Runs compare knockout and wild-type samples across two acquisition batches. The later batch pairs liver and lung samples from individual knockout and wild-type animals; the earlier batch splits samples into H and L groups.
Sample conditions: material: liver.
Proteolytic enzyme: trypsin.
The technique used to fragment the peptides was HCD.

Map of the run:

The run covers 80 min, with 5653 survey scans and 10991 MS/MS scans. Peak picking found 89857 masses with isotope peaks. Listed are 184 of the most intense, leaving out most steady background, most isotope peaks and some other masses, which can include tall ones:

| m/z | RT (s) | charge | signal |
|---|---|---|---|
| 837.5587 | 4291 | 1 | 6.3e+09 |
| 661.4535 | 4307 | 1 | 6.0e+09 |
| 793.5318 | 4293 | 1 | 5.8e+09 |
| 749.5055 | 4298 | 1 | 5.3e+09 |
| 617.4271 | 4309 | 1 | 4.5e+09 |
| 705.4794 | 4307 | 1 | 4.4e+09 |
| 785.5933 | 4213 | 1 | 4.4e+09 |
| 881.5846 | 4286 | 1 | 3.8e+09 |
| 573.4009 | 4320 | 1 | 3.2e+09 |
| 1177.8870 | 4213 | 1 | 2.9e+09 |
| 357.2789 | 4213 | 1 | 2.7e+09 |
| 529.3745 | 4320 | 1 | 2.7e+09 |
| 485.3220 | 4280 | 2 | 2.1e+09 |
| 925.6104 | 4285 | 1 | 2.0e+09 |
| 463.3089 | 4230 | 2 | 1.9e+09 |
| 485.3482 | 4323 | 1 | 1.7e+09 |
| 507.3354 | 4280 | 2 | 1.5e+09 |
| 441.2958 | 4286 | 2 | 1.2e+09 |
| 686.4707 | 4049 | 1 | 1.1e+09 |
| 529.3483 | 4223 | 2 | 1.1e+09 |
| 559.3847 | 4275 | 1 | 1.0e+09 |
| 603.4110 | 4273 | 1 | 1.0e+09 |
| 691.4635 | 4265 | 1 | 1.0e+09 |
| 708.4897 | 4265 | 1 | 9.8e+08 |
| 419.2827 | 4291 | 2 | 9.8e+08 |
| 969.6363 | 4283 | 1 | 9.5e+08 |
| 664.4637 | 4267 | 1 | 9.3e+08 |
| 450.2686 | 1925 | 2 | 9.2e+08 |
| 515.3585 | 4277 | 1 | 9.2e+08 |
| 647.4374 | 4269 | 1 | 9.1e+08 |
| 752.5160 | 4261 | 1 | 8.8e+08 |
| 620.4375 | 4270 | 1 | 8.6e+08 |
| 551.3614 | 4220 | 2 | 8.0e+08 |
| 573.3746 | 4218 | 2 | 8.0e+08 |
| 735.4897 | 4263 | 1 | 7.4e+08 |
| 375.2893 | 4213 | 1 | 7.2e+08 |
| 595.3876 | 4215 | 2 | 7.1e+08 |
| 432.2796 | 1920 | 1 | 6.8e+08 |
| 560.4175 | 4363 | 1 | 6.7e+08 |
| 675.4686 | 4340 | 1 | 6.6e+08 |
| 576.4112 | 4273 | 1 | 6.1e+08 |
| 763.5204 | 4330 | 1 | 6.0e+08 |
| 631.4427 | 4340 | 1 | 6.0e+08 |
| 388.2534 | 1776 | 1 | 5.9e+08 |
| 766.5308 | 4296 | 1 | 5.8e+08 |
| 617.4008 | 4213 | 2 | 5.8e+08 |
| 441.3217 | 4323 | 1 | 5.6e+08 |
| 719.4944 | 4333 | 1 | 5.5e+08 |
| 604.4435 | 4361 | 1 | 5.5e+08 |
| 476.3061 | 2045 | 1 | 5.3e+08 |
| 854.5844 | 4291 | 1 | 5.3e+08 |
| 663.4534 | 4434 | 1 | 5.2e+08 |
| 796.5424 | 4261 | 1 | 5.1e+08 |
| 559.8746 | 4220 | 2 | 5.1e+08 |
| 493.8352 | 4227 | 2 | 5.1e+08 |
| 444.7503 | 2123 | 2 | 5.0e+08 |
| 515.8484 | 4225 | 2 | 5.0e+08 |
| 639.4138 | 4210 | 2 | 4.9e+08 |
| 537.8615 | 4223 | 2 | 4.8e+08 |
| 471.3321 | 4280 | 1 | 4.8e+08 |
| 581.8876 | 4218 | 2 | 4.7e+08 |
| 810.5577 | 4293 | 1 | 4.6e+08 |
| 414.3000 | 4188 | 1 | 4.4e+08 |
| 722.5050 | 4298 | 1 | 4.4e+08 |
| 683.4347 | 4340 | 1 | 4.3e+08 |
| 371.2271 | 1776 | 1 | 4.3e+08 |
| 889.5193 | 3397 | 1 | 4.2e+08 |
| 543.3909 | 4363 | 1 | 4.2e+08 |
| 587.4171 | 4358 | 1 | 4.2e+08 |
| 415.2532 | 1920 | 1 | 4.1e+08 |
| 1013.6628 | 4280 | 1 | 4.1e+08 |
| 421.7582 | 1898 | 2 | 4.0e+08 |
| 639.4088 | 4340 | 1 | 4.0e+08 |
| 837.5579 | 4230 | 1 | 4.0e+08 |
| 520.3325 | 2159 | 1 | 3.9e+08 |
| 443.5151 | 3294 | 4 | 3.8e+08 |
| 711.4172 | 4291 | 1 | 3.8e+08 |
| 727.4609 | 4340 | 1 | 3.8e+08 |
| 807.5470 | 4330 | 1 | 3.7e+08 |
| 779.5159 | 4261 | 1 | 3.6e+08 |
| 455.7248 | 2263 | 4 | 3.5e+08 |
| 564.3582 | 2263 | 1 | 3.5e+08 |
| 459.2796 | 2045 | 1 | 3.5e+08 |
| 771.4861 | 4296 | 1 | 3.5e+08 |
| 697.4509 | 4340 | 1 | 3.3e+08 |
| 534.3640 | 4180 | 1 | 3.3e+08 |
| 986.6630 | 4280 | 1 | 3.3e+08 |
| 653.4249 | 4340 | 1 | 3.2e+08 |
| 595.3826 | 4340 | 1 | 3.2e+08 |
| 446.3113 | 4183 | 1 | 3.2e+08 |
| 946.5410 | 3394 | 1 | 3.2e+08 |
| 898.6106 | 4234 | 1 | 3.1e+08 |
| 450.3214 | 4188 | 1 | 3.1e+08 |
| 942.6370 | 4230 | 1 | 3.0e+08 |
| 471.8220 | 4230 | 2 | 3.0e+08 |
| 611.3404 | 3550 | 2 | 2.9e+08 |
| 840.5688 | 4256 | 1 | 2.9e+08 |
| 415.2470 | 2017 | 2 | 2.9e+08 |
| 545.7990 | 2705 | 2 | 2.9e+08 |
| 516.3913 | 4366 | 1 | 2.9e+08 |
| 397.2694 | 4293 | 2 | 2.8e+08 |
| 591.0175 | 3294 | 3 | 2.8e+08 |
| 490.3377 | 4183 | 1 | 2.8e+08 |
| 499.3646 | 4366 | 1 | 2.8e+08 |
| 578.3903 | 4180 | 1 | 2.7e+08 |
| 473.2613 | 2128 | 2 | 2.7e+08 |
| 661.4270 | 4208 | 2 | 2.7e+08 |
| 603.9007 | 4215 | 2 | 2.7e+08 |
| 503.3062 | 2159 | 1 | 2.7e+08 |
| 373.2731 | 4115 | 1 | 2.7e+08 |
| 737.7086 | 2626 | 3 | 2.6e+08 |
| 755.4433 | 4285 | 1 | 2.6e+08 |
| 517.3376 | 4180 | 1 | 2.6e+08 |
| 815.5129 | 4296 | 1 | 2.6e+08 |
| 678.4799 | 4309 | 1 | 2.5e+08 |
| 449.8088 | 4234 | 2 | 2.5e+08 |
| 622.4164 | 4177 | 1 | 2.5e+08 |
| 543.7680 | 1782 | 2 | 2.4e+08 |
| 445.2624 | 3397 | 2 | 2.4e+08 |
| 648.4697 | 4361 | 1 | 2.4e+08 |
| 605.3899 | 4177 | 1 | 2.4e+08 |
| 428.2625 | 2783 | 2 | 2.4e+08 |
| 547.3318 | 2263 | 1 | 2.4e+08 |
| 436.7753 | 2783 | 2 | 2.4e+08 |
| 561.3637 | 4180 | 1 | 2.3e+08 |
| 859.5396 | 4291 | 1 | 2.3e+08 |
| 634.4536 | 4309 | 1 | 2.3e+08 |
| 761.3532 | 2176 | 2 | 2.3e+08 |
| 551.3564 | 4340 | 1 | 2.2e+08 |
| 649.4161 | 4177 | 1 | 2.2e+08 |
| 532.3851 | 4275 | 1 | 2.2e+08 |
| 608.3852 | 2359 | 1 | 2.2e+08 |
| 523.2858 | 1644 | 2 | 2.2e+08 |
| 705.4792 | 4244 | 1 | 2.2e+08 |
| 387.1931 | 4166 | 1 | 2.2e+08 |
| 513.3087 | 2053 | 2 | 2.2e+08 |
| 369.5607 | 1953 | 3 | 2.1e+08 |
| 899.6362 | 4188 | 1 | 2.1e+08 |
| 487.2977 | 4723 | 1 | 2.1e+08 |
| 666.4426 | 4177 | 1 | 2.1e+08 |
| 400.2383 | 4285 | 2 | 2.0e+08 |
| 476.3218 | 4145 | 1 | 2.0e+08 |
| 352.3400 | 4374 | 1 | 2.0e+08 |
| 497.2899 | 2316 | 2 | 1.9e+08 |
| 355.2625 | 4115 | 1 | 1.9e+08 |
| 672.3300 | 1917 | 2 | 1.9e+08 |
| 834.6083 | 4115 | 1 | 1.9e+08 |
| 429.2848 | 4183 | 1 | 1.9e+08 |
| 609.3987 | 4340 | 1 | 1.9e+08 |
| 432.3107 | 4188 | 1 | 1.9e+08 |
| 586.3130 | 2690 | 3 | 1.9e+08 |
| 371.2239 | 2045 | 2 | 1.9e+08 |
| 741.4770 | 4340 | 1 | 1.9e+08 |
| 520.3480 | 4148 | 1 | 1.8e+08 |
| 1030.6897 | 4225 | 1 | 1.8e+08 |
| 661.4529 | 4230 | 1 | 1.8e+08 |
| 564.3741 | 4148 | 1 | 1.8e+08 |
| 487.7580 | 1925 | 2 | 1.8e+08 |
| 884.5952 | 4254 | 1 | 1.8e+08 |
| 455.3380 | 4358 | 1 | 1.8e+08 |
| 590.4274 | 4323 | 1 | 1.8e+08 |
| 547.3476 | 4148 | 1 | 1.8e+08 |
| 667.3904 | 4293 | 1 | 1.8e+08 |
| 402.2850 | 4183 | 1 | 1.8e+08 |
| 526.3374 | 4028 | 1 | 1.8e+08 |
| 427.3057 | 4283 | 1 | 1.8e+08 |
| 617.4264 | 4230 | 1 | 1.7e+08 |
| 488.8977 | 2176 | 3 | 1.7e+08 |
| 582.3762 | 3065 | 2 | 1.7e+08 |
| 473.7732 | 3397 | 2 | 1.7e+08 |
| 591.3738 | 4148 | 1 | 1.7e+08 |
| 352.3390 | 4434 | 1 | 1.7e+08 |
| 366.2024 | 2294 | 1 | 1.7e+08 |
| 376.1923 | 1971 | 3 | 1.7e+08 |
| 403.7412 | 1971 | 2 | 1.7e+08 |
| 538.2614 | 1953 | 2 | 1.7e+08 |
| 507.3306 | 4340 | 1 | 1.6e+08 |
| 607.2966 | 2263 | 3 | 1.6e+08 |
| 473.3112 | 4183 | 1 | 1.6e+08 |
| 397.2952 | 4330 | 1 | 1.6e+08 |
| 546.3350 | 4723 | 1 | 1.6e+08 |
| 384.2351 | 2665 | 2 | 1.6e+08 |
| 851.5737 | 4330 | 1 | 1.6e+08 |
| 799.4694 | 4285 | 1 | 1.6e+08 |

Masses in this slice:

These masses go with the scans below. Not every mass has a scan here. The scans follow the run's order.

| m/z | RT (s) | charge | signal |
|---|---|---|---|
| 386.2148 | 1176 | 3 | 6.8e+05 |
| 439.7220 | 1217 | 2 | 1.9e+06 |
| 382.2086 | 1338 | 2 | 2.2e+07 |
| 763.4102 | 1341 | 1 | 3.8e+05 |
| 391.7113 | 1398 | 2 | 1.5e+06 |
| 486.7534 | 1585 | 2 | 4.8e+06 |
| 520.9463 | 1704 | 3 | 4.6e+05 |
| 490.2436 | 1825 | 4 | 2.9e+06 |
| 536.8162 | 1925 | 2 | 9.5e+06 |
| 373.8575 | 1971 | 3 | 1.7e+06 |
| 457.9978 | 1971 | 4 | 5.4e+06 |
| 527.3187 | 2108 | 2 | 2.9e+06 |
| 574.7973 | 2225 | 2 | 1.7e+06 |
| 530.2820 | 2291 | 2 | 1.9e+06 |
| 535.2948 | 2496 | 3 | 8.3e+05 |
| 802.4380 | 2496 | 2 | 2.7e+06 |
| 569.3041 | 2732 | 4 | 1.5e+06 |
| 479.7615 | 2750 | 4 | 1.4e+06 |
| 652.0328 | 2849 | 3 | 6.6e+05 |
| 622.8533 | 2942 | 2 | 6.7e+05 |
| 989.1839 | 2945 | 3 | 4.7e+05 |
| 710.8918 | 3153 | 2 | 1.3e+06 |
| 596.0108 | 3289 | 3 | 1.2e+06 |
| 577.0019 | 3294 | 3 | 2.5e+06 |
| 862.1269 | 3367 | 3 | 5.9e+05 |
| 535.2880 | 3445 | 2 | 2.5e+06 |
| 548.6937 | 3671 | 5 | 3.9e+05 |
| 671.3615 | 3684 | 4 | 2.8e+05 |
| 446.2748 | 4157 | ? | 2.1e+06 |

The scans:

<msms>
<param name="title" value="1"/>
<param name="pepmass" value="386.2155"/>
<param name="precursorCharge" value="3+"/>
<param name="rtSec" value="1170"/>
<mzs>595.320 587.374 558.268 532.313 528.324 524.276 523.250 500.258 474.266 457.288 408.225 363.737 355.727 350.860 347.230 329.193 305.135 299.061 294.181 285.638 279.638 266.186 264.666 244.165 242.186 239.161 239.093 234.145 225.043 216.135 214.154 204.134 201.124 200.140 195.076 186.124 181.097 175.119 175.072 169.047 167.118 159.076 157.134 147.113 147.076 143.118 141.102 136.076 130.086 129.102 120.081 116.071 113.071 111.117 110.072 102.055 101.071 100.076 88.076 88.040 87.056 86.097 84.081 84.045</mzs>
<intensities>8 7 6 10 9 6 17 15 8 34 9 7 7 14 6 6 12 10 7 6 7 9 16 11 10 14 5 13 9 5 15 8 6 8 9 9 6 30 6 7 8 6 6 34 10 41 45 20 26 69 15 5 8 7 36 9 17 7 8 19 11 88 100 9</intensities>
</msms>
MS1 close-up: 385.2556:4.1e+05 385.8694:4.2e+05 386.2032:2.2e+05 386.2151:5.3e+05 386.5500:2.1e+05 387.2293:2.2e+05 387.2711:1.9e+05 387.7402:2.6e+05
Candidates, best first:
1. [Carbamidomethyl]-KDAHSTLLSK (0.25)
2. KDAH[Carbamidomethyl]STLLSK (0.05)
The doubt is over which residue is modified.
Identified fragments (best match):
ion	m/z
imm K-NH3	84.081
imm L/I	86.097
imm D	88.040
imm H	110.072
y1-H2O	129.102
y1-NH3	130.086
y1	147.113
b1	186.124
y2-H2O	216.135
y2	234.145
y3	347.230

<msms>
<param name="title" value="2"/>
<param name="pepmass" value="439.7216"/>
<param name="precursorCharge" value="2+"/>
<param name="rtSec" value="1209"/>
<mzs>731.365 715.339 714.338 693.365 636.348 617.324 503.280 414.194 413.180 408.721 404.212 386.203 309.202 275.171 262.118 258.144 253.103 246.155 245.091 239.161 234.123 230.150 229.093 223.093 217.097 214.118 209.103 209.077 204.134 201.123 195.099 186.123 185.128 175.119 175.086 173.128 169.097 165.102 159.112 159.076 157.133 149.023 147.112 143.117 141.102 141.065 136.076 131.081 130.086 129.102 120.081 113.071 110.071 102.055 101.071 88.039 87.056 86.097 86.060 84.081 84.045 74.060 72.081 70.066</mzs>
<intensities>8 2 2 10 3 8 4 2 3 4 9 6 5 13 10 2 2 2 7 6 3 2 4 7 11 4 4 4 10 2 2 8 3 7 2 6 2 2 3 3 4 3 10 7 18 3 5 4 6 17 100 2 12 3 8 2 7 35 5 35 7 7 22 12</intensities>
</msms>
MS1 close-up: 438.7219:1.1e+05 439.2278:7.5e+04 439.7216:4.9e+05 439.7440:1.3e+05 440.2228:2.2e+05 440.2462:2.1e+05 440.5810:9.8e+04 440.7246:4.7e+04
Candidates, best first:
1. FNNVEAGK (0.99)
Identified fragments:
ion	m/z
imm V	72.081
imm E-H2O	84.045
imm K-NH3	84.081
imm N	87.056
imm E	102.055
imm F	120.081
y1-H2O	129.102
y1-NH3	130.086
y1	147.112
y2-H2O	186.123
y2	204.134
internal-NV	214.118
internal-NN	229.093
a2	234.123
b2-NH3	245.091
y3-NH3	258.144
b2	262.118
y3	275.171
y4-H2O	386.203
y4	404.212
internal-NVEA	414.194
y5	503.280
y6	617.324
y7-NH3	714.338
y7	731.365

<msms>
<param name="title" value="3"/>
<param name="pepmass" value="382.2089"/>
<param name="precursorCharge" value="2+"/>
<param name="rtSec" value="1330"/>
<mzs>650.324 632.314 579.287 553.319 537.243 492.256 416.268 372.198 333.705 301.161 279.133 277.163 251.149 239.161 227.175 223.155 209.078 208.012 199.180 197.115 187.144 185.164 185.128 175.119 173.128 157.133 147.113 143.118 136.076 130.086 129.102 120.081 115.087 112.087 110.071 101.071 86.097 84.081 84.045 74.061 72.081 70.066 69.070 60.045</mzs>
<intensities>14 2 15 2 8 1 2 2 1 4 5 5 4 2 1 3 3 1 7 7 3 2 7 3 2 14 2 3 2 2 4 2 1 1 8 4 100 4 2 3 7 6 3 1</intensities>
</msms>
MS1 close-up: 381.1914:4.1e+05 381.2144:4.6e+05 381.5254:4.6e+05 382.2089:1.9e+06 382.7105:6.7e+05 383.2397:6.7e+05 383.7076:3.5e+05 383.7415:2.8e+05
Candidates, best first:
1. IASGRPY (0.95)
Identified fragments:
ion	m/z
imm S	60.045
imm P	70.066
imm L/I	86.097
imm R-NH3	112.087
imm Y	136.076
a2	157.133
b2	185.128
y2	279.133
internal-SGR	301.161
internal-ASGR	372.198
y4	492.256
y5	579.287
y6-H2O	632.314
y6	650.324

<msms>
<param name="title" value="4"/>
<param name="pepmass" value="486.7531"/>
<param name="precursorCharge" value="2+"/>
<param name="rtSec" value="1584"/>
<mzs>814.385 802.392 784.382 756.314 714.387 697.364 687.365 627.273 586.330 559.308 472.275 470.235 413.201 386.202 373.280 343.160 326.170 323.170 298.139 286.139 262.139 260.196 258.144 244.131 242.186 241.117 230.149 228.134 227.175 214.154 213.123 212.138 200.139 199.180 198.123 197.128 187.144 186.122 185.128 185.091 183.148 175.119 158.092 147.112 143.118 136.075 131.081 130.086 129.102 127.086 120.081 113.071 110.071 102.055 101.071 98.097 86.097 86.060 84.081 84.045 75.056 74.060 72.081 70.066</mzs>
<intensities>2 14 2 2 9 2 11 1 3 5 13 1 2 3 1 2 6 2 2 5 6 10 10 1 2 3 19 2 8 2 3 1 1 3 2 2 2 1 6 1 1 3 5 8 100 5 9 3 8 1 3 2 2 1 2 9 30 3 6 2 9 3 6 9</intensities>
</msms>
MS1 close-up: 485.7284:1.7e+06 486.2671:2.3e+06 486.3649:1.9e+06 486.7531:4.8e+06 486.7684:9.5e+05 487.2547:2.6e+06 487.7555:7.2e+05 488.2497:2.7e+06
Candidates, best first:
1. [Carbamidomethyl]-IDGASPLDK (0.85)
Identified fragments:
ion	m/z
imm P	70.066
imm K-NH3	84.081
imm L/I	86.097
y1-H2O	129.102
y1-NH3	130.086
a1	143.118
y1	147.112
internal-SP	185.091
y2-H2O	244.131
a2	258.144
y2	262.139
b2	286.139
internal-PLD	326.170
b3	343.160
internal-SPLD	413.201
y4	472.275
y5	559.308
y7	687.365
y8-H2O	784.382
y8	802.392

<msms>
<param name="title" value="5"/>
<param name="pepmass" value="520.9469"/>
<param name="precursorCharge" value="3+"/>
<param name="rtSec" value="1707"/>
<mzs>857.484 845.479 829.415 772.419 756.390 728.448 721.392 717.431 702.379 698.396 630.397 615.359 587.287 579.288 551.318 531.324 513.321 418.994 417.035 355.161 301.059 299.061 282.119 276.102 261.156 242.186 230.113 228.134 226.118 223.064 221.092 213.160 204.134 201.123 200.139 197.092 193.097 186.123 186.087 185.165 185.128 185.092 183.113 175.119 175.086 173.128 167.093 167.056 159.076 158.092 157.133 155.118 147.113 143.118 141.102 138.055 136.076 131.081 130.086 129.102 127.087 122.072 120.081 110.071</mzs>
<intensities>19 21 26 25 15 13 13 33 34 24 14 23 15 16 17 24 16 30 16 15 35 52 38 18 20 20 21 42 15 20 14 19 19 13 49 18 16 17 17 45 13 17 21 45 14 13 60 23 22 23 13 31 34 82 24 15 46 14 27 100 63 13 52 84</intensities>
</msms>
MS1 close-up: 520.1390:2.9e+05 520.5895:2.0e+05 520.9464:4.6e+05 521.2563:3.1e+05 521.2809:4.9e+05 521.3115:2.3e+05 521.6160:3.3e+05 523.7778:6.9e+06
Candidates, best first:
1. [Carbamidomethyl]-HSPSIHQSVVAVSR (0.45)
2. H[Carbamidomethyl]SPSIHQSVVAVSR (0.25)
The doubt is over which residue is modified.
Identified fragments (best match):
ion	m/z
imm H	110.071
y1-NH3	158.092
a1	167.093
y1	175.119
b2	282.119
y5-H2O	513.321
y5	531.324
b5	579.288
y6	630.397
y7	717.431
y8	845.479

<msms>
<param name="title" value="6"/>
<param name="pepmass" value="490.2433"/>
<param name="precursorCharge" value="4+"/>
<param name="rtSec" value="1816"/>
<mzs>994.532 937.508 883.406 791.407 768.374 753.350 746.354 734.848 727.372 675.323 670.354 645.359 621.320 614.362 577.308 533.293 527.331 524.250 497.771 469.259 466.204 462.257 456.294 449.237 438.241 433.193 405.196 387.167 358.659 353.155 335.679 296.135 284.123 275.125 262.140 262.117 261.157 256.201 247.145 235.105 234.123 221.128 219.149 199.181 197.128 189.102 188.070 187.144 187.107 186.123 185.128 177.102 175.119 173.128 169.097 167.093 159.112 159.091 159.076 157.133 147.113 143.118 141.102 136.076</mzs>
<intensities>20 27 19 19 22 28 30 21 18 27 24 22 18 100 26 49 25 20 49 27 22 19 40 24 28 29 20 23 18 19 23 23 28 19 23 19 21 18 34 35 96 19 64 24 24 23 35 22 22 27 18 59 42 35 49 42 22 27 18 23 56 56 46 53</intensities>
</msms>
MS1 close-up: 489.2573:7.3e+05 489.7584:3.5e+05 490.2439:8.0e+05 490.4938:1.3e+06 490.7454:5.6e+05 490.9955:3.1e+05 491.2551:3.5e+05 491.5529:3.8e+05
Candidates, best first: unidentified

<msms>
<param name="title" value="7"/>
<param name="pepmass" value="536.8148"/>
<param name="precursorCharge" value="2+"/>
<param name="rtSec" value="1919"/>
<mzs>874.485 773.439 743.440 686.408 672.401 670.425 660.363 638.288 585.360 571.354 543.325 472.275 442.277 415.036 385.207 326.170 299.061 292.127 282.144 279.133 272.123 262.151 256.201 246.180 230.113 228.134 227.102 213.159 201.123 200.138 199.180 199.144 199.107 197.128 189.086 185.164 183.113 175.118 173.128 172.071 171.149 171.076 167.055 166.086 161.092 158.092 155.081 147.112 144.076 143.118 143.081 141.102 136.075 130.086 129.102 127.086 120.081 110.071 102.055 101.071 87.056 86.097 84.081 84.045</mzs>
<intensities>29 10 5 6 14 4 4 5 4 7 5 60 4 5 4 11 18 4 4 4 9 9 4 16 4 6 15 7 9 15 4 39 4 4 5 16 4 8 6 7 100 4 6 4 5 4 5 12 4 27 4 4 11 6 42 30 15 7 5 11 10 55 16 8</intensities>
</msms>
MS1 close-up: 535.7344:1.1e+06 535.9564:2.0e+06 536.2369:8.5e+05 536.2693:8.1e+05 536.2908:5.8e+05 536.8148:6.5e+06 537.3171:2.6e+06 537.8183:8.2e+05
Candidates, best first:
1. VVTSTIPEVK (0.99)
Identified fragments:
ion	m/z
imm E-H2O	84.045
imm K-NH3	84.081
imm L/I	86.097
imm E	102.055
y1-H2O	129.102
y1-NH3	130.086
y1	147.112
internal-TS-CO	161.092
internal-TS-H2O	171.076
a2	171.149
internal-VT-CO	173.128
internal-VT-H2O	183.113
internal-TS	189.086
internal-PE-CO	199.107
b2	199.144
internal-VT	201.123
internal-PE	227.102
y2	246.180
internal-PEV	326.170
y4	472.275
y5	585.360
y6	686.408
y7	773.439
y8	874.485

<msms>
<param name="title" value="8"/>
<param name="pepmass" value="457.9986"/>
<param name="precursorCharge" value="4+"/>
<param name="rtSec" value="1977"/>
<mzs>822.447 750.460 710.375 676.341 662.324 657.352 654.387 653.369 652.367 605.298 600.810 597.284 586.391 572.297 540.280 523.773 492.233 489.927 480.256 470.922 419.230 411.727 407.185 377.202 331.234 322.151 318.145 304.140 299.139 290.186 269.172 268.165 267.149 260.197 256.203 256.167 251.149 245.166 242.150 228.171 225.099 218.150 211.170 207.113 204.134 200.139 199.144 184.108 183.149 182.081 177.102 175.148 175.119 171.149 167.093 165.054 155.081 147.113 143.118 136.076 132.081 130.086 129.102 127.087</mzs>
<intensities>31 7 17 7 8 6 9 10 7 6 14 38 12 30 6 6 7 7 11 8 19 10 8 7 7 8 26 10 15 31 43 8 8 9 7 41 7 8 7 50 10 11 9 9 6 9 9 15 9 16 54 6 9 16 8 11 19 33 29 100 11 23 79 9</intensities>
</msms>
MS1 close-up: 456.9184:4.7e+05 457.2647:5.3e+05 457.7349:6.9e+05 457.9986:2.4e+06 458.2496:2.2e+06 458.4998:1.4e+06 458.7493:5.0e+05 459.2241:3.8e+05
Candidates, best first:
1. [Carbamidomethyl]-VVYPGLPSHPQHELAK (0.70)
Identified fragments:
ion	m/z
internal-PG-CO	127.087
a1	129.102
y1-NH3	130.086
imm Y	136.076
y1	147.113
internal-PG	155.081
y2-H2O	200.139
y2	218.150
internal-SH	225.099
a2	228.171
b2	256.167
internal-PGL	268.165
internal-PSH-H2O	304.140
internal-YPG	318.145
internal-PSH	322.151
y3	331.234
y7²⁺	411.727
b3	419.230
y13³⁺	470.922
y8²⁺	480.256
y9²⁺	523.773
y10²⁺	572.297
y12²⁺	657.352
internal-PQHELA	676.341
y7	822.447

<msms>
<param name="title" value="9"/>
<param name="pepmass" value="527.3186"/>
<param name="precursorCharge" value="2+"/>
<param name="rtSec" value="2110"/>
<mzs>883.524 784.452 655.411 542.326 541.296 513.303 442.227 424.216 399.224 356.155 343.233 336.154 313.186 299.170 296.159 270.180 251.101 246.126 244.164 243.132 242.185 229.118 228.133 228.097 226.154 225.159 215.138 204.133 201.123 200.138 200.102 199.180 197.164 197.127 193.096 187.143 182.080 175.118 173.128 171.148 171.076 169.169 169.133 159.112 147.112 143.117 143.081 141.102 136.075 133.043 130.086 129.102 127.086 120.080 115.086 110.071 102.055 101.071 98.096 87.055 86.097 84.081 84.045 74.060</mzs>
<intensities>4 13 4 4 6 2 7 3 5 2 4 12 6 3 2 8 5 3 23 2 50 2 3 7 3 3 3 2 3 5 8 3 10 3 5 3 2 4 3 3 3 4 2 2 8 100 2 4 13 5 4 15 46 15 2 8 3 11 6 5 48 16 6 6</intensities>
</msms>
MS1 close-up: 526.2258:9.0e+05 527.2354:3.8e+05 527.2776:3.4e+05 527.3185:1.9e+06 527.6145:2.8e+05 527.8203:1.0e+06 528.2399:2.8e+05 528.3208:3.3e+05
Candidates, best first:
1. [Carbamidomethyl]-LVEIAQVPK (0.90)
Identified fragments:
ion	m/z
imm E-H2O	84.045
imm K-NH3	84.081
imm L/I	86.097
imm Q	101.071
imm E	102.055
y1-H2O	129.102
y1-NH3	130.086
a1	143.117
y1	147.112
internal-VP-CO	169.133
internal-VP	197.127
internal-AQ	200.102
internal-QV-CO	200.138
internal-VE-CO	201.123
internal-EI-CO	215.138
y2-H2O	226.154
internal-QV	228.133
internal-VE	229.118
a2	242.185
internal-EI	243.132
y2	244.164
b2	270.180
internal-AQV	299.170
internal-IAQ	313.186
y3	343.233
b3	399.224
internal-EIAQ	442.227
y5	542.326
y6	655.411
y7	784.452
y8	883.524

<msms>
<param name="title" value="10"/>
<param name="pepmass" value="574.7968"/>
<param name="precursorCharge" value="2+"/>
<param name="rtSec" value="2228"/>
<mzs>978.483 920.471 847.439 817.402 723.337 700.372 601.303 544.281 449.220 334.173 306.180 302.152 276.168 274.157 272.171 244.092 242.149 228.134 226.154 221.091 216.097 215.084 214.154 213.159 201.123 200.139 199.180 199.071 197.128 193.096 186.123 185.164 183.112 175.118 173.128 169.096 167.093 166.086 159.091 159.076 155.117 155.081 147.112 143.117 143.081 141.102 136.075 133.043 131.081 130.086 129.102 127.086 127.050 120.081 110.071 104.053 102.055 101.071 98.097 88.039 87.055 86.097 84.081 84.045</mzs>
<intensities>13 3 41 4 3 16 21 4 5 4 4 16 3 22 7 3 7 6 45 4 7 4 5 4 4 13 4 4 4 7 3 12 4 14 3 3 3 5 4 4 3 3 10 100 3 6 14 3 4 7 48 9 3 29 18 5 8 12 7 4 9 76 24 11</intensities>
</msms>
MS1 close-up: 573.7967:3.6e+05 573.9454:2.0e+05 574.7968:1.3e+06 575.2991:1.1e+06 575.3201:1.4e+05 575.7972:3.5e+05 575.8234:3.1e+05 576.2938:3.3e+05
Candidates, best first:
1. [Carbamidomethyl]-IMFVGGPNTR (0.80)
Identified fragments:
ion	m/z
imm L/I	86.097
imm N	87.055
imm M	104.053
imm F	120.081
internal-GP-CO	127.086
a1	143.117
internal-GP	155.081
y1	175.118
internal-NT	216.097
a2	274.157
y2	276.168
b2	302.152
b3	449.220
y5	544.281
y6	601.303
y7	700.372
y8	847.439
y9	978.483

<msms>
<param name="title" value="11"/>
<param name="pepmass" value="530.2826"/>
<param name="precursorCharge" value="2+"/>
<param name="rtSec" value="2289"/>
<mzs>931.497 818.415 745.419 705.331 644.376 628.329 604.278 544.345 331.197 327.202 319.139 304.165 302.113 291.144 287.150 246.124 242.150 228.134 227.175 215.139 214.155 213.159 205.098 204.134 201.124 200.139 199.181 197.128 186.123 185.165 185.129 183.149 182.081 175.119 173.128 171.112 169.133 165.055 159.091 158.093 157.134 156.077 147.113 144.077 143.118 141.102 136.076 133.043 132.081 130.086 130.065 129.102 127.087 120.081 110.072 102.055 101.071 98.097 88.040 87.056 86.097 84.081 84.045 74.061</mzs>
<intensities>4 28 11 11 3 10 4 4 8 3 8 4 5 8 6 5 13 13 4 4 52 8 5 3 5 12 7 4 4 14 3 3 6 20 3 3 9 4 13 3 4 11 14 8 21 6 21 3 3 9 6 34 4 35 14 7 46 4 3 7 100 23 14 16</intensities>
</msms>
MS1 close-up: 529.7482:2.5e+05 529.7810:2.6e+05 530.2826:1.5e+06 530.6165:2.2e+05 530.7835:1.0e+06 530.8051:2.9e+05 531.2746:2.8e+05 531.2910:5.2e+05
Candidates, best first:
1. [Carbamidomethyl]-AILTQWDR (0.70)
Identified fragments:
ion	m/z
imm T	74.061
imm Q-NH3	84.045
imm L/I	86.097
imm D	88.040
a1	101.071
y1-NH3	158.093
imm W	159.091
y1	175.119
a2	214.155
b2	242.150
y4	604.278
y5	705.331
y6	818.415
y7	931.497

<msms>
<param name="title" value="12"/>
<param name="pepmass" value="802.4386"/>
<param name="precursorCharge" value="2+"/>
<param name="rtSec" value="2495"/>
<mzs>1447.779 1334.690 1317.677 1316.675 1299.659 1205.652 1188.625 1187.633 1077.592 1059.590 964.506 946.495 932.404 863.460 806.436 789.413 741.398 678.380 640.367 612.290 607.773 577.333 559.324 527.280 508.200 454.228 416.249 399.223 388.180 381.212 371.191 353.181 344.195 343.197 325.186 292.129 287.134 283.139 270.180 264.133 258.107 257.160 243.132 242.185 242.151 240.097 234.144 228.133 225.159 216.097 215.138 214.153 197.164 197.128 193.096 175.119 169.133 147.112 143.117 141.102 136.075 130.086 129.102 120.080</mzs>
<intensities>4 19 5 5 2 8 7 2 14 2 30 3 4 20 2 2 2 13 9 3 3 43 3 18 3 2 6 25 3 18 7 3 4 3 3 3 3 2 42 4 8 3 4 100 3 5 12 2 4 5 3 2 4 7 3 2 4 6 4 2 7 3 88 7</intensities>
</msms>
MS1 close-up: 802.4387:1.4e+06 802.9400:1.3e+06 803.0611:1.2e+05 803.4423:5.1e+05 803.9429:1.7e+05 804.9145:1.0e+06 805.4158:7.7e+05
Candidates, best first:
1. [Carbamidomethyl]-VLEQLTGQTPVFSK (0.85)
Identified fragments:
ion	m/z
imm F	120.080
a1	129.102
y1-NH3	130.086
y1	147.112
internal-PV-CO	169.133
internal-PV	197.128
internal-QL-CO	214.153
internal-LT	215.138
y2	234.144
internal-EQ-H2O	240.097
internal-QL	242.151
a2	242.185
internal-LE	243.132
internal-EQ	258.107
b2	270.180
internal-TGQ	287.134
internal-QLT-H2O	325.186
internal-QLT	343.197
internal-PVF	344.195
internal-LEQ-H2O	353.181
internal-LEQ	371.191
y3	381.212
internal-TGQT	388.180
b3	399.223
b4	527.280
y5-H2O	559.324
y5	577.333
b5	640.367
y6	678.380
y7-NH3	789.413
y7	806.436
y8	863.460
y9-H2O	946.495
y9	964.506
y10	1077.592
y11-H2O	1187.633
y11-NH3	1188.625
y11	1205.652
y12-H2O	1316.675
y12-H2O iso1	1317.677
y12	1334.690
y13	1447.779

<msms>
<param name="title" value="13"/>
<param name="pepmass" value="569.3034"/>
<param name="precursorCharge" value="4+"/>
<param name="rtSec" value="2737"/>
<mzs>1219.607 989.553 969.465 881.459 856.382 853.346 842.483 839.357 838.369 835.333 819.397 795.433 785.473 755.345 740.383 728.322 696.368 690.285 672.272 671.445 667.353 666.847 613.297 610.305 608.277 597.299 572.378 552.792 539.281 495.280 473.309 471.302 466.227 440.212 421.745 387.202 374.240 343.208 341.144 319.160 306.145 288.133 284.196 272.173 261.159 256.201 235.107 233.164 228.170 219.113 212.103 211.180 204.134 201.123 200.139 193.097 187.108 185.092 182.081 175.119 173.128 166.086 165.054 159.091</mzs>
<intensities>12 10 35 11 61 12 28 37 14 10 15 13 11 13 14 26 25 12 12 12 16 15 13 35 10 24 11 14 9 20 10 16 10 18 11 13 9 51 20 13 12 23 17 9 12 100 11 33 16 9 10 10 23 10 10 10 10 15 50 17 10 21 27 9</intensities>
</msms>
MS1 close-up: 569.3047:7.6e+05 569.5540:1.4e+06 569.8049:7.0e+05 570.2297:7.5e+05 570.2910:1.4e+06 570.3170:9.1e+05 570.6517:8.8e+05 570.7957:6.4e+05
Candidates, best first:
1. [Carbamidomethyl]-AKPNEVVFLDDFGSNLKPAR (0.40)
2. AKPNE[Carbamidomethyl]VVFLDDFGSNLKPAR (0.15)
The doubt is over which residue is modified.
Identified fragments (best match):
ion	m/z
y1	175.119
internal-PNE	341.144
y3	343.208
y8²⁺	421.745
internal-PNEV	440.212
y4	471.302
y9²⁺	495.280
internal-PNEVV	539.281
y10²⁺	552.792
b5	597.299
y11²⁺	610.305
y12²⁺	666.847
y12²⁺ iso1	667.353
b6	696.368
y13²⁺	740.383
b7	795.433
y8	842.483
y9	989.553
y11	1219.607

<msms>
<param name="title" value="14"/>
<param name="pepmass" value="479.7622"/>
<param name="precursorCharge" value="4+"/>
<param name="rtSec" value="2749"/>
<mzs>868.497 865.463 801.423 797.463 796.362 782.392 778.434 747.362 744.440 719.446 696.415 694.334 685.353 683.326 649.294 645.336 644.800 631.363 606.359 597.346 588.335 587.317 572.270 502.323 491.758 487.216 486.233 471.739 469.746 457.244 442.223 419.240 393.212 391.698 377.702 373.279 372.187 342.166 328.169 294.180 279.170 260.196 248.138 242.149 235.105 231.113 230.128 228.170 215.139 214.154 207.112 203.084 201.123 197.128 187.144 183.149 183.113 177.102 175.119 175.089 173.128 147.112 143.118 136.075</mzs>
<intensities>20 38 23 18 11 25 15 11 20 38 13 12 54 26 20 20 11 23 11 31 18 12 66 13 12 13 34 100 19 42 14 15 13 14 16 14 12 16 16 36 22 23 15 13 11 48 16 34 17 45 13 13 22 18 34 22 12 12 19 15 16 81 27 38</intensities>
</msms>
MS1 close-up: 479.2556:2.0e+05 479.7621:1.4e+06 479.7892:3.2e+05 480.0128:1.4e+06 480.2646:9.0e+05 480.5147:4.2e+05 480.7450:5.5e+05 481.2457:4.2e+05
Candidates, best first:
1. [Carbamidomethyl]-VVYRPEHISFEELLK (0.80)
Identified fragments:
ion	m/z
imm Y	136.075
y1	147.112
y3²⁺	187.144
a2	228.170
y2	260.196
y3	373.279
internal-VYR	419.240
b7²⁺	469.746
y4	502.323
y14³⁺	587.317
y5	631.363
y6	778.434
b6	801.423
y7	865.463

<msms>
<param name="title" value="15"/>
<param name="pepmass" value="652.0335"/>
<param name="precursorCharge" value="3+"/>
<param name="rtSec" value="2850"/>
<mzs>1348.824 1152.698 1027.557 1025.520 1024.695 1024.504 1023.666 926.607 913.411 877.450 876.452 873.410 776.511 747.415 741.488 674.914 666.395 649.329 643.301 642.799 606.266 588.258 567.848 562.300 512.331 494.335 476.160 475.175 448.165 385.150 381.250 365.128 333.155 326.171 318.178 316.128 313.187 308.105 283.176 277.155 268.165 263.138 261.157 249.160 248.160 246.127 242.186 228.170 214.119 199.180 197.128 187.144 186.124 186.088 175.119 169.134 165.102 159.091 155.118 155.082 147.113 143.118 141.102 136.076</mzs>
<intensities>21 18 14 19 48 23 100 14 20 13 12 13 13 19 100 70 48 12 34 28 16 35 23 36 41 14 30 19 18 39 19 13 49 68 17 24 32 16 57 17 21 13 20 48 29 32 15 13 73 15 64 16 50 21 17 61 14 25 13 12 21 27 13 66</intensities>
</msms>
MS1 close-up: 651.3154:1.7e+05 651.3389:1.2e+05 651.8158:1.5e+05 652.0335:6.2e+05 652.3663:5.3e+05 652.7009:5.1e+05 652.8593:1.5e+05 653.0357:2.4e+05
Candidates, best first:
1. QGFC[Carbamidomethyl]IPVEPGKPGLLLTK (0.99)
Identified fragments:
ion	m/z
y1	147.113
b2	186.088
y2	248.160
internal-PGL	268.165
internal-PGK	283.176
b3-NH3	316.128
internal-PVE	326.171
b3	333.155
internal-GFC[Carbamidomethyl]	365.128
internal-PGLL	381.250
b4-H2O	475.175
b4-NH3	476.160
internal-PGLLL	494.335
y10²⁺	512.331
y11-H2O²⁺	567.848
b5-H2O	588.258
b5	606.266
y13-NH3²⁺	666.395
y13²⁺	674.914
y7	741.488
y9	926.607
y10	1023.666
y11	1152.698
y13	1348.824

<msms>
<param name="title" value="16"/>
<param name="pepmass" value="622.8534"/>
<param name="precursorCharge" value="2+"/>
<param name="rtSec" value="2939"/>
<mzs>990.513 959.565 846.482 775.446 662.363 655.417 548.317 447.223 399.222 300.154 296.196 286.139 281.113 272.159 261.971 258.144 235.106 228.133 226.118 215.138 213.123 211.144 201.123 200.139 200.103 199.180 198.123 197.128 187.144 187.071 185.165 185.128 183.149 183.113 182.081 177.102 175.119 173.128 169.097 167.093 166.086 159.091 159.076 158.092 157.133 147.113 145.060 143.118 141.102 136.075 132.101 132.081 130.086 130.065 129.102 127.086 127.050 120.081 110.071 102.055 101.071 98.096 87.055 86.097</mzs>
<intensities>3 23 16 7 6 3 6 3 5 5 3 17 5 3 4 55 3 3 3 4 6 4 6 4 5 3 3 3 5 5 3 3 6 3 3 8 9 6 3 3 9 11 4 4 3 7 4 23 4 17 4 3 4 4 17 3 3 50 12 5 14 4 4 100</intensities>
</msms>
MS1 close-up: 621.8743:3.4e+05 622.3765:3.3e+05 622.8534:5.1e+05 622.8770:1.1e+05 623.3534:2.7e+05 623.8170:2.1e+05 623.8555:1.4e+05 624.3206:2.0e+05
Candidates, best first:
1. [Carbamidomethyl]-DIIALNPLYR (0.65)
Identified fragments:
ion	m/z
imm L/I	86.097
imm N	87.055
imm Y	136.075
a1	145.060
internal-IA-CO	157.133
y1-NH3	158.092
y1	175.119
internal-PL-CO	183.149
internal-IA	185.128
internal-LN-CO	200.139
internal-PL	211.144
internal-LN	228.133
a2	258.144
b2	286.139
b3	399.222
y4	548.317
y5	662.363
y6	775.446
y7	846.482
y8	959.565

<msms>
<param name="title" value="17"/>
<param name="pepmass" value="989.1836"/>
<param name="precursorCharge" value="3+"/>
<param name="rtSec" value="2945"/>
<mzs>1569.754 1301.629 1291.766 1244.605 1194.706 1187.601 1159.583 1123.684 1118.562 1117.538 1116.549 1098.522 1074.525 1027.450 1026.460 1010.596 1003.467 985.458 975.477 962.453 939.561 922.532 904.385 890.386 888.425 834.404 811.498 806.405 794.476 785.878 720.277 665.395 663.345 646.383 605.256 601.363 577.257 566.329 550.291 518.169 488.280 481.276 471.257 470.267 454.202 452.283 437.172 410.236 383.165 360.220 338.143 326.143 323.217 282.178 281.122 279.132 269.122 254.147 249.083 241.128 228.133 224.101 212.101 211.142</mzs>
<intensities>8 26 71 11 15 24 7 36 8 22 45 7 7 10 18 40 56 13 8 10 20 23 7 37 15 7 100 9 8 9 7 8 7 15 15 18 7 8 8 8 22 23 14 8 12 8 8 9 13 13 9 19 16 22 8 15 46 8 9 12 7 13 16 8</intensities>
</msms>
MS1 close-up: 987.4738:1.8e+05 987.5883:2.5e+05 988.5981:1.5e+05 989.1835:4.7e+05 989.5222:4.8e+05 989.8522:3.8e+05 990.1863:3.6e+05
Candidates, best first: unknown

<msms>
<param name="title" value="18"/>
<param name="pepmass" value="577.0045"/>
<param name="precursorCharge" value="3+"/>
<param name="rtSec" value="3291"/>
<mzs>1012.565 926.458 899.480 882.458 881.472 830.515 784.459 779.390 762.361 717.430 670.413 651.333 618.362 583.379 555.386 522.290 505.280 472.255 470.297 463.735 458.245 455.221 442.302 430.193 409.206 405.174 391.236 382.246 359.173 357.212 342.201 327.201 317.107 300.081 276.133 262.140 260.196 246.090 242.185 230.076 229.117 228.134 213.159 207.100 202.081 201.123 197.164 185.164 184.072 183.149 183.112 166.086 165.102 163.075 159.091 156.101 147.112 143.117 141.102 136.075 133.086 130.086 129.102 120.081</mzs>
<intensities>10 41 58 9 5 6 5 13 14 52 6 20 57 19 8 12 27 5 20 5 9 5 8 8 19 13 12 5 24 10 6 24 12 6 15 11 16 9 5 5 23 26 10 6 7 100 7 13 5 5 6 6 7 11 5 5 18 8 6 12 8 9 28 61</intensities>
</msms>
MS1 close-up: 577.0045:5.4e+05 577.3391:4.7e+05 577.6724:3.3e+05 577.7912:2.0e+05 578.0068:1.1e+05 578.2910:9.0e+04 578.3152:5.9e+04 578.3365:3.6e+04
Candidates, best first:
1. KLDILSNDLVINMLK (0.99)
Identified fragments:
ion	m/z
y1-H2O	129.102
y1-NH3	130.086
y1	147.112
b2	242.185
y2	260.196
internal-SND	317.107
internal-VIN	327.201
internal-LDI	342.201
b3	357.212
internal-INM	359.173
y3	391.236
internal-LSND	430.193
a4	442.302
internal-VINM	458.245
b4	470.297
internal-INML	472.255
y4	505.280
a5	555.386
b5	583.379
y5	618.362
b6	670.413
y6	717.430
b7	784.459
y7	830.515
b8-H2O	881.472
b8-NH3	882.458
b8	899.480
b9	1012.565

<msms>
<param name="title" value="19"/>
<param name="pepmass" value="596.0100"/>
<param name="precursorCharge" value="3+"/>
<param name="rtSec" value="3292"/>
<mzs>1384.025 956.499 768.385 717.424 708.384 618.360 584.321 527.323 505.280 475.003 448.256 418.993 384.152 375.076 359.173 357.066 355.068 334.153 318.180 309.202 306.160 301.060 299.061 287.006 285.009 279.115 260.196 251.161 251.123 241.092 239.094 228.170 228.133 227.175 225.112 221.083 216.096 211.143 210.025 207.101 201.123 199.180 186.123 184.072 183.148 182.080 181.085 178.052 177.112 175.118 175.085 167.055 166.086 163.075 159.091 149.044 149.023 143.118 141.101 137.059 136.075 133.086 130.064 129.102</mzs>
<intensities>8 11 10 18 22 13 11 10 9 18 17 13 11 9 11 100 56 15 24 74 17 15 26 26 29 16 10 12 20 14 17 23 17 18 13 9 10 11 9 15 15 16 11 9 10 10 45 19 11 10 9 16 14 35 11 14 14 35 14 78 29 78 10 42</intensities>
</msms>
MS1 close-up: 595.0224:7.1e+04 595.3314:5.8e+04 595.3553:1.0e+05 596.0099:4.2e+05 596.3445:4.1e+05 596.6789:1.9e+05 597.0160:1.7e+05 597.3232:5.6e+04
Candidates, best first:
1. [Carbamidomethyl]-KLDILSNDLVINMLK (0.35)
Identified fragments:
ion	m/z
y1-H2O	129.102
b2-H2O²⁺	141.101
b1	186.123
y2	260.196
y4	505.280
b4	527.323
y5	618.360
y6	717.424
b8	956.499

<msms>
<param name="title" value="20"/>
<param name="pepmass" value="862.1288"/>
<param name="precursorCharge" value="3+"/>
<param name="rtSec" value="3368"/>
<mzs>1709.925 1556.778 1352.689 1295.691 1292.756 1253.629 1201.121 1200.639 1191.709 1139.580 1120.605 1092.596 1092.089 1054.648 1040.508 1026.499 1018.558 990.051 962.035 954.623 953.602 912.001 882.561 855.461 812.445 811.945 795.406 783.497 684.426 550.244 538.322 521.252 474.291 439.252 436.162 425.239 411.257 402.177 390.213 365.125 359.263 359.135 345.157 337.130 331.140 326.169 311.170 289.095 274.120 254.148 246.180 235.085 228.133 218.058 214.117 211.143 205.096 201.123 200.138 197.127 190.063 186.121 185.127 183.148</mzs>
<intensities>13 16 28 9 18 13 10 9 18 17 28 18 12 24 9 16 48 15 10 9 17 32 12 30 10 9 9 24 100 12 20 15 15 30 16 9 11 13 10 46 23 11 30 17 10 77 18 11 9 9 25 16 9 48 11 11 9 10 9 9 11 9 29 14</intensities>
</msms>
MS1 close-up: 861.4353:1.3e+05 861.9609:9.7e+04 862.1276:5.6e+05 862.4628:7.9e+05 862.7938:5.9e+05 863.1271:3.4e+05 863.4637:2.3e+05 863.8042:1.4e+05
Candidates, best first:
1. ALC[Carbamidomethyl]GFGGVLSC[Carbamidomethyl]GLTHTAVVPLDLVK (0.99)
Identified fragments:
ion	m/z
internal-PL-CO	183.148
b2	185.127
internal-C[Carbamidomethyl]G-CO	190.063
internal-VP	197.127
internal-LS	201.123
internal-GF	205.096
internal-PL	211.143
internal-GGV	214.117
internal-C[Carbamidomethyl]G	218.058
y2	246.180
internal-LC[Carbamidomethyl]	274.120
internal-PLD	326.169
internal-LC[Carbamidomethyl]G	331.140
b3	345.157
y3	359.263
internal-C[Carbamidomethyl]GF	365.125
b4	402.177
internal-VPLD	425.239
internal-PLDL	439.252
y4	474.291
internal-PLDLV	538.322
y6	684.426
y7	783.497
y15²⁺	811.945
y15²⁺ iso1	812.445
y16²⁺	855.461
y8	882.561
y17²⁺	912.001
y9	953.602
y19²⁺	990.051
y20²⁺	1018.558
y10	1054.648
y21²⁺	1092.089
y21²⁺ iso1	1092.596
y22²⁺	1120.605
y11	1191.709
y23²⁺	1200.639
y12	1292.756
y16	1709.925

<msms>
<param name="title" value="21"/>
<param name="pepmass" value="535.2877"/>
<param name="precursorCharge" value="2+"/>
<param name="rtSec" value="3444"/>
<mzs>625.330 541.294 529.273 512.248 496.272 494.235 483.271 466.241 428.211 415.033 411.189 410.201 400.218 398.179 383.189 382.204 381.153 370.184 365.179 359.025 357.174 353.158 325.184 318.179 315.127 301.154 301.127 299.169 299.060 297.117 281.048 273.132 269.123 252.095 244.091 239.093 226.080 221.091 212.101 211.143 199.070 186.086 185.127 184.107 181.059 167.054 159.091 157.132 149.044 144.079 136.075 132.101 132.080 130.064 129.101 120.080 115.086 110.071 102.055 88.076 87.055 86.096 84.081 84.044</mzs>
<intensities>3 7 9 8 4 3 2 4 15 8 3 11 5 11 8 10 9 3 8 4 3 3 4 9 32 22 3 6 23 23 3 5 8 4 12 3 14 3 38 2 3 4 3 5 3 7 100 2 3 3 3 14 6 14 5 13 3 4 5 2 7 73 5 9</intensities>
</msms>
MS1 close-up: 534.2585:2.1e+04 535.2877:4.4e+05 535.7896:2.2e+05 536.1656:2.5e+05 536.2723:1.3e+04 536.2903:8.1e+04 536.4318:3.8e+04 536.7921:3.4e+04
Candidates, best first:
1. ENALLPNWL (0.99)
Identified fragments:
ion	m/z
imm E-H2O	84.044
imm L/I	86.096
imm N	87.055
a1	102.055
y1	132.101
internal-AL-CO	157.132
imm W	159.091
internal-PN-CO	184.107
internal-AL	185.127
internal-NA	186.086
internal-LP	211.143
internal-PN	212.101
b2-H2O	226.080
b2	244.091
internal-NW-CO	273.132
b3-H2O	297.117
internal-NAL	299.169
internal-NW	301.127
b3	315.127
y2	318.179
internal-LPN	325.184
internal-PNW	398.179
a4	400.218
b4-H2O	410.201
b4-NH3	411.189
b4	428.211
y4-NH3	512.248
y4	529.273
b5	541.294
y5-NH3	625.330

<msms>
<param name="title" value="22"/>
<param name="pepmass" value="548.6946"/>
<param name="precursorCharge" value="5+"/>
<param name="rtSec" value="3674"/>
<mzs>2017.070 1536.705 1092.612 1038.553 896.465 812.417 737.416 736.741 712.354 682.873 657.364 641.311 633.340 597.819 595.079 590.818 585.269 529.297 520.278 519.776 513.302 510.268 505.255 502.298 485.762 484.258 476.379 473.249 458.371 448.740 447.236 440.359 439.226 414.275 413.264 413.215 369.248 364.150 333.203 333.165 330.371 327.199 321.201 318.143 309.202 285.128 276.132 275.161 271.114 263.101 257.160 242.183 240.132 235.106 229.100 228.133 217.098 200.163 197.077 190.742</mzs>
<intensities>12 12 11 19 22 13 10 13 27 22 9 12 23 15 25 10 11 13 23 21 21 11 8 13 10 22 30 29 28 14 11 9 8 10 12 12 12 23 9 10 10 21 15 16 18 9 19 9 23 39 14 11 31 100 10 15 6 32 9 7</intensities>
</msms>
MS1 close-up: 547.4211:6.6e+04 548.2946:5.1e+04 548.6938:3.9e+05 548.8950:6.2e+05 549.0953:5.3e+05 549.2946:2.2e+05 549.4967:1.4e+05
Candidates, best first:
1. DFTPAAQAAFQKVVAGVAAALAH[Carbamidomethyl]KYH (0.80)
2. DFTPAAQAAFQKVVAGVAAALAHKYH[Carbamidomethyl] (0.05)
The doubt is over which residue is modified.
Identified fragments (best match):
ion	m/z
internal-VAG	228.133
a2	235.106
internal-PAA	240.132
b2	263.101
b3	364.150
y6²⁺	413.215
internal-PAAQA	439.226
y3	447.236
y7²⁺	448.740
y8²⁺	484.258
internal-PAAQAA	510.268
y9²⁺	519.776
y9²⁺ iso1	520.278
b6-H2O	585.269
y11²⁺	597.819
y12²⁺	633.340
y4	641.311
y13²⁺	682.873
y5	712.354
y21³⁺	736.741
y7	896.465
y9	1038.553

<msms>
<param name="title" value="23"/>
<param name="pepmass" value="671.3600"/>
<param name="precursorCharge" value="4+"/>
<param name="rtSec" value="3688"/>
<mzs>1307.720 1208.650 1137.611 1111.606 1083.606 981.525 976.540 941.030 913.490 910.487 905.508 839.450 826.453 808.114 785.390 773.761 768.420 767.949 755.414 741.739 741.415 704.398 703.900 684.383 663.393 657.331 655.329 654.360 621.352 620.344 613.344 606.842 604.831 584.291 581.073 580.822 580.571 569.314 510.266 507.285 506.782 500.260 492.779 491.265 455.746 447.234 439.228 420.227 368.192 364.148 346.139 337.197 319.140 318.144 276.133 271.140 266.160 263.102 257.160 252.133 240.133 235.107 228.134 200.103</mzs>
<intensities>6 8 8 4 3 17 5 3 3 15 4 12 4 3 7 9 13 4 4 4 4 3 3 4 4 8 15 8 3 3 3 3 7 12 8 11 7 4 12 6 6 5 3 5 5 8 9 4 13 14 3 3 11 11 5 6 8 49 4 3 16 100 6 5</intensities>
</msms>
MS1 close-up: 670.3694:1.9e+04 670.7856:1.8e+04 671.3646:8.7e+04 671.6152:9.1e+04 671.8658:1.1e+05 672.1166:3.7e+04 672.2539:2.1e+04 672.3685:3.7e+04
Candidates, best first:
1. DFTPAAQAAFQKVVAGVAAALAHKYH (0.99)
Identified fragments:
ion	m/z
internal-AQ	200.103
internal-VAG	228.134
a2	235.107
internal-PAA	240.133
internal-QK	257.160
b2	263.102
internal-HK	266.160
internal-AAQ	271.140
internal-FQ	276.133
y2	319.140
internal-AHK	337.197
b3-H2O	346.139
b3	364.148
internal-PAAQ	368.192
y7²⁺	420.227
internal-PAAQA	439.228
y3	447.234
y8²⁺	455.746
y9²⁺	491.265
internal-AHKY	500.260
internal-PAAQAA	510.266
y11²⁺	569.314
y23⁴⁺	580.571
y23⁴⁺ iso1	580.822
y23⁴⁺ iso2	581.073
y4	584.291
y12²⁺	604.831
y13²⁺	654.360
y5	655.329
y14²⁺	703.900
y14²⁺ iso1	704.398
y22³⁺	741.415
y15²⁺	767.949
y6	768.420
y23³⁺	773.761
y7	839.450
y17²⁺	905.508
y8	910.487
b19-H2O²⁺	913.490
y18²⁺	941.030
y19²⁺	976.540
y9	981.525
y22²⁺	1111.606
y11	1137.611
y12	1208.650
y13	1307.720

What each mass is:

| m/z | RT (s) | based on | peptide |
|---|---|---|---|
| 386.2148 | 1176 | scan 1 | [Carbamidomethyl]-KDAHSTLLSK (only a guess) |
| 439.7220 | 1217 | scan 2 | FNNVEAGK |
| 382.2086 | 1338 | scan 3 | IASGRPY |
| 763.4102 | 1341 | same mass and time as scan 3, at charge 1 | IASGRPY |
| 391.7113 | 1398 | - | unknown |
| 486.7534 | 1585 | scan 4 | [Carbamidomethyl]-IDGASPLDK |
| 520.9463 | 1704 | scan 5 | [Carbamidomethyl]-HSPSIHQSVVAVSR (only a guess) |
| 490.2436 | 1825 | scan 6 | unknown |
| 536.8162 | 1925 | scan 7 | VVTSTIPEVK |
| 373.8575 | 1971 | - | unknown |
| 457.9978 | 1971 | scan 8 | [Carbamidomethyl]-VVYPGLPSHPQHELAK (uncertain) |
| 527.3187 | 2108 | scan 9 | [Carbamidomethyl]-LVEIAQVPK |
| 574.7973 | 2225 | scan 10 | [Carbamidomethyl]-IMFVGGPNTR (uncertain) |
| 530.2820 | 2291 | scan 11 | [Carbamidomethyl]-AILTQWDR (uncertain) |
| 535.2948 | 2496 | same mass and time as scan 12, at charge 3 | [Carbamidomethyl]-VLEQLTGQTPVFSK |
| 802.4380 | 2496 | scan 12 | [Carbamidomethyl]-VLEQLTGQTPVFSK |
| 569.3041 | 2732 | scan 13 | [Carbamidomethyl]-AKPNEVVFLDDFGSNLKPAR (only a guess) |
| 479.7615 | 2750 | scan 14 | [Carbamidomethyl]-VVYRPEHISFEELLK (uncertain) |
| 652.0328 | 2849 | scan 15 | QGFC[Carbamidomethyl]IPVEPGKPGLLLTK |
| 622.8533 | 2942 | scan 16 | [Carbamidomethyl]-DIIALNPLYR (uncertain) |
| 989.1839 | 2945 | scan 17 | unknown |
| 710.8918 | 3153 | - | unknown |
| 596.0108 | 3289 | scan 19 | [Carbamidomethyl]-KLDILSNDLVINMLK (only a guess) |
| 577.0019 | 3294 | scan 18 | KLDILSNDLVINMLK |
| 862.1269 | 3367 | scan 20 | ALC[Carbamidomethyl]GFGGVLSC[Carbamidomethyl]GLTHTAVVPLDLVK |
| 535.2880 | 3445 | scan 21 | ENALLPNWL |
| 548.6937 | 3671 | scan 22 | DFTPAAQAAFQKVVAGVAAALAH[Carbamidomethyl]KYH (site uncertain) |
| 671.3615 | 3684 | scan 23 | DFTPAAQAAFQKVVAGVAAALAHKYH |
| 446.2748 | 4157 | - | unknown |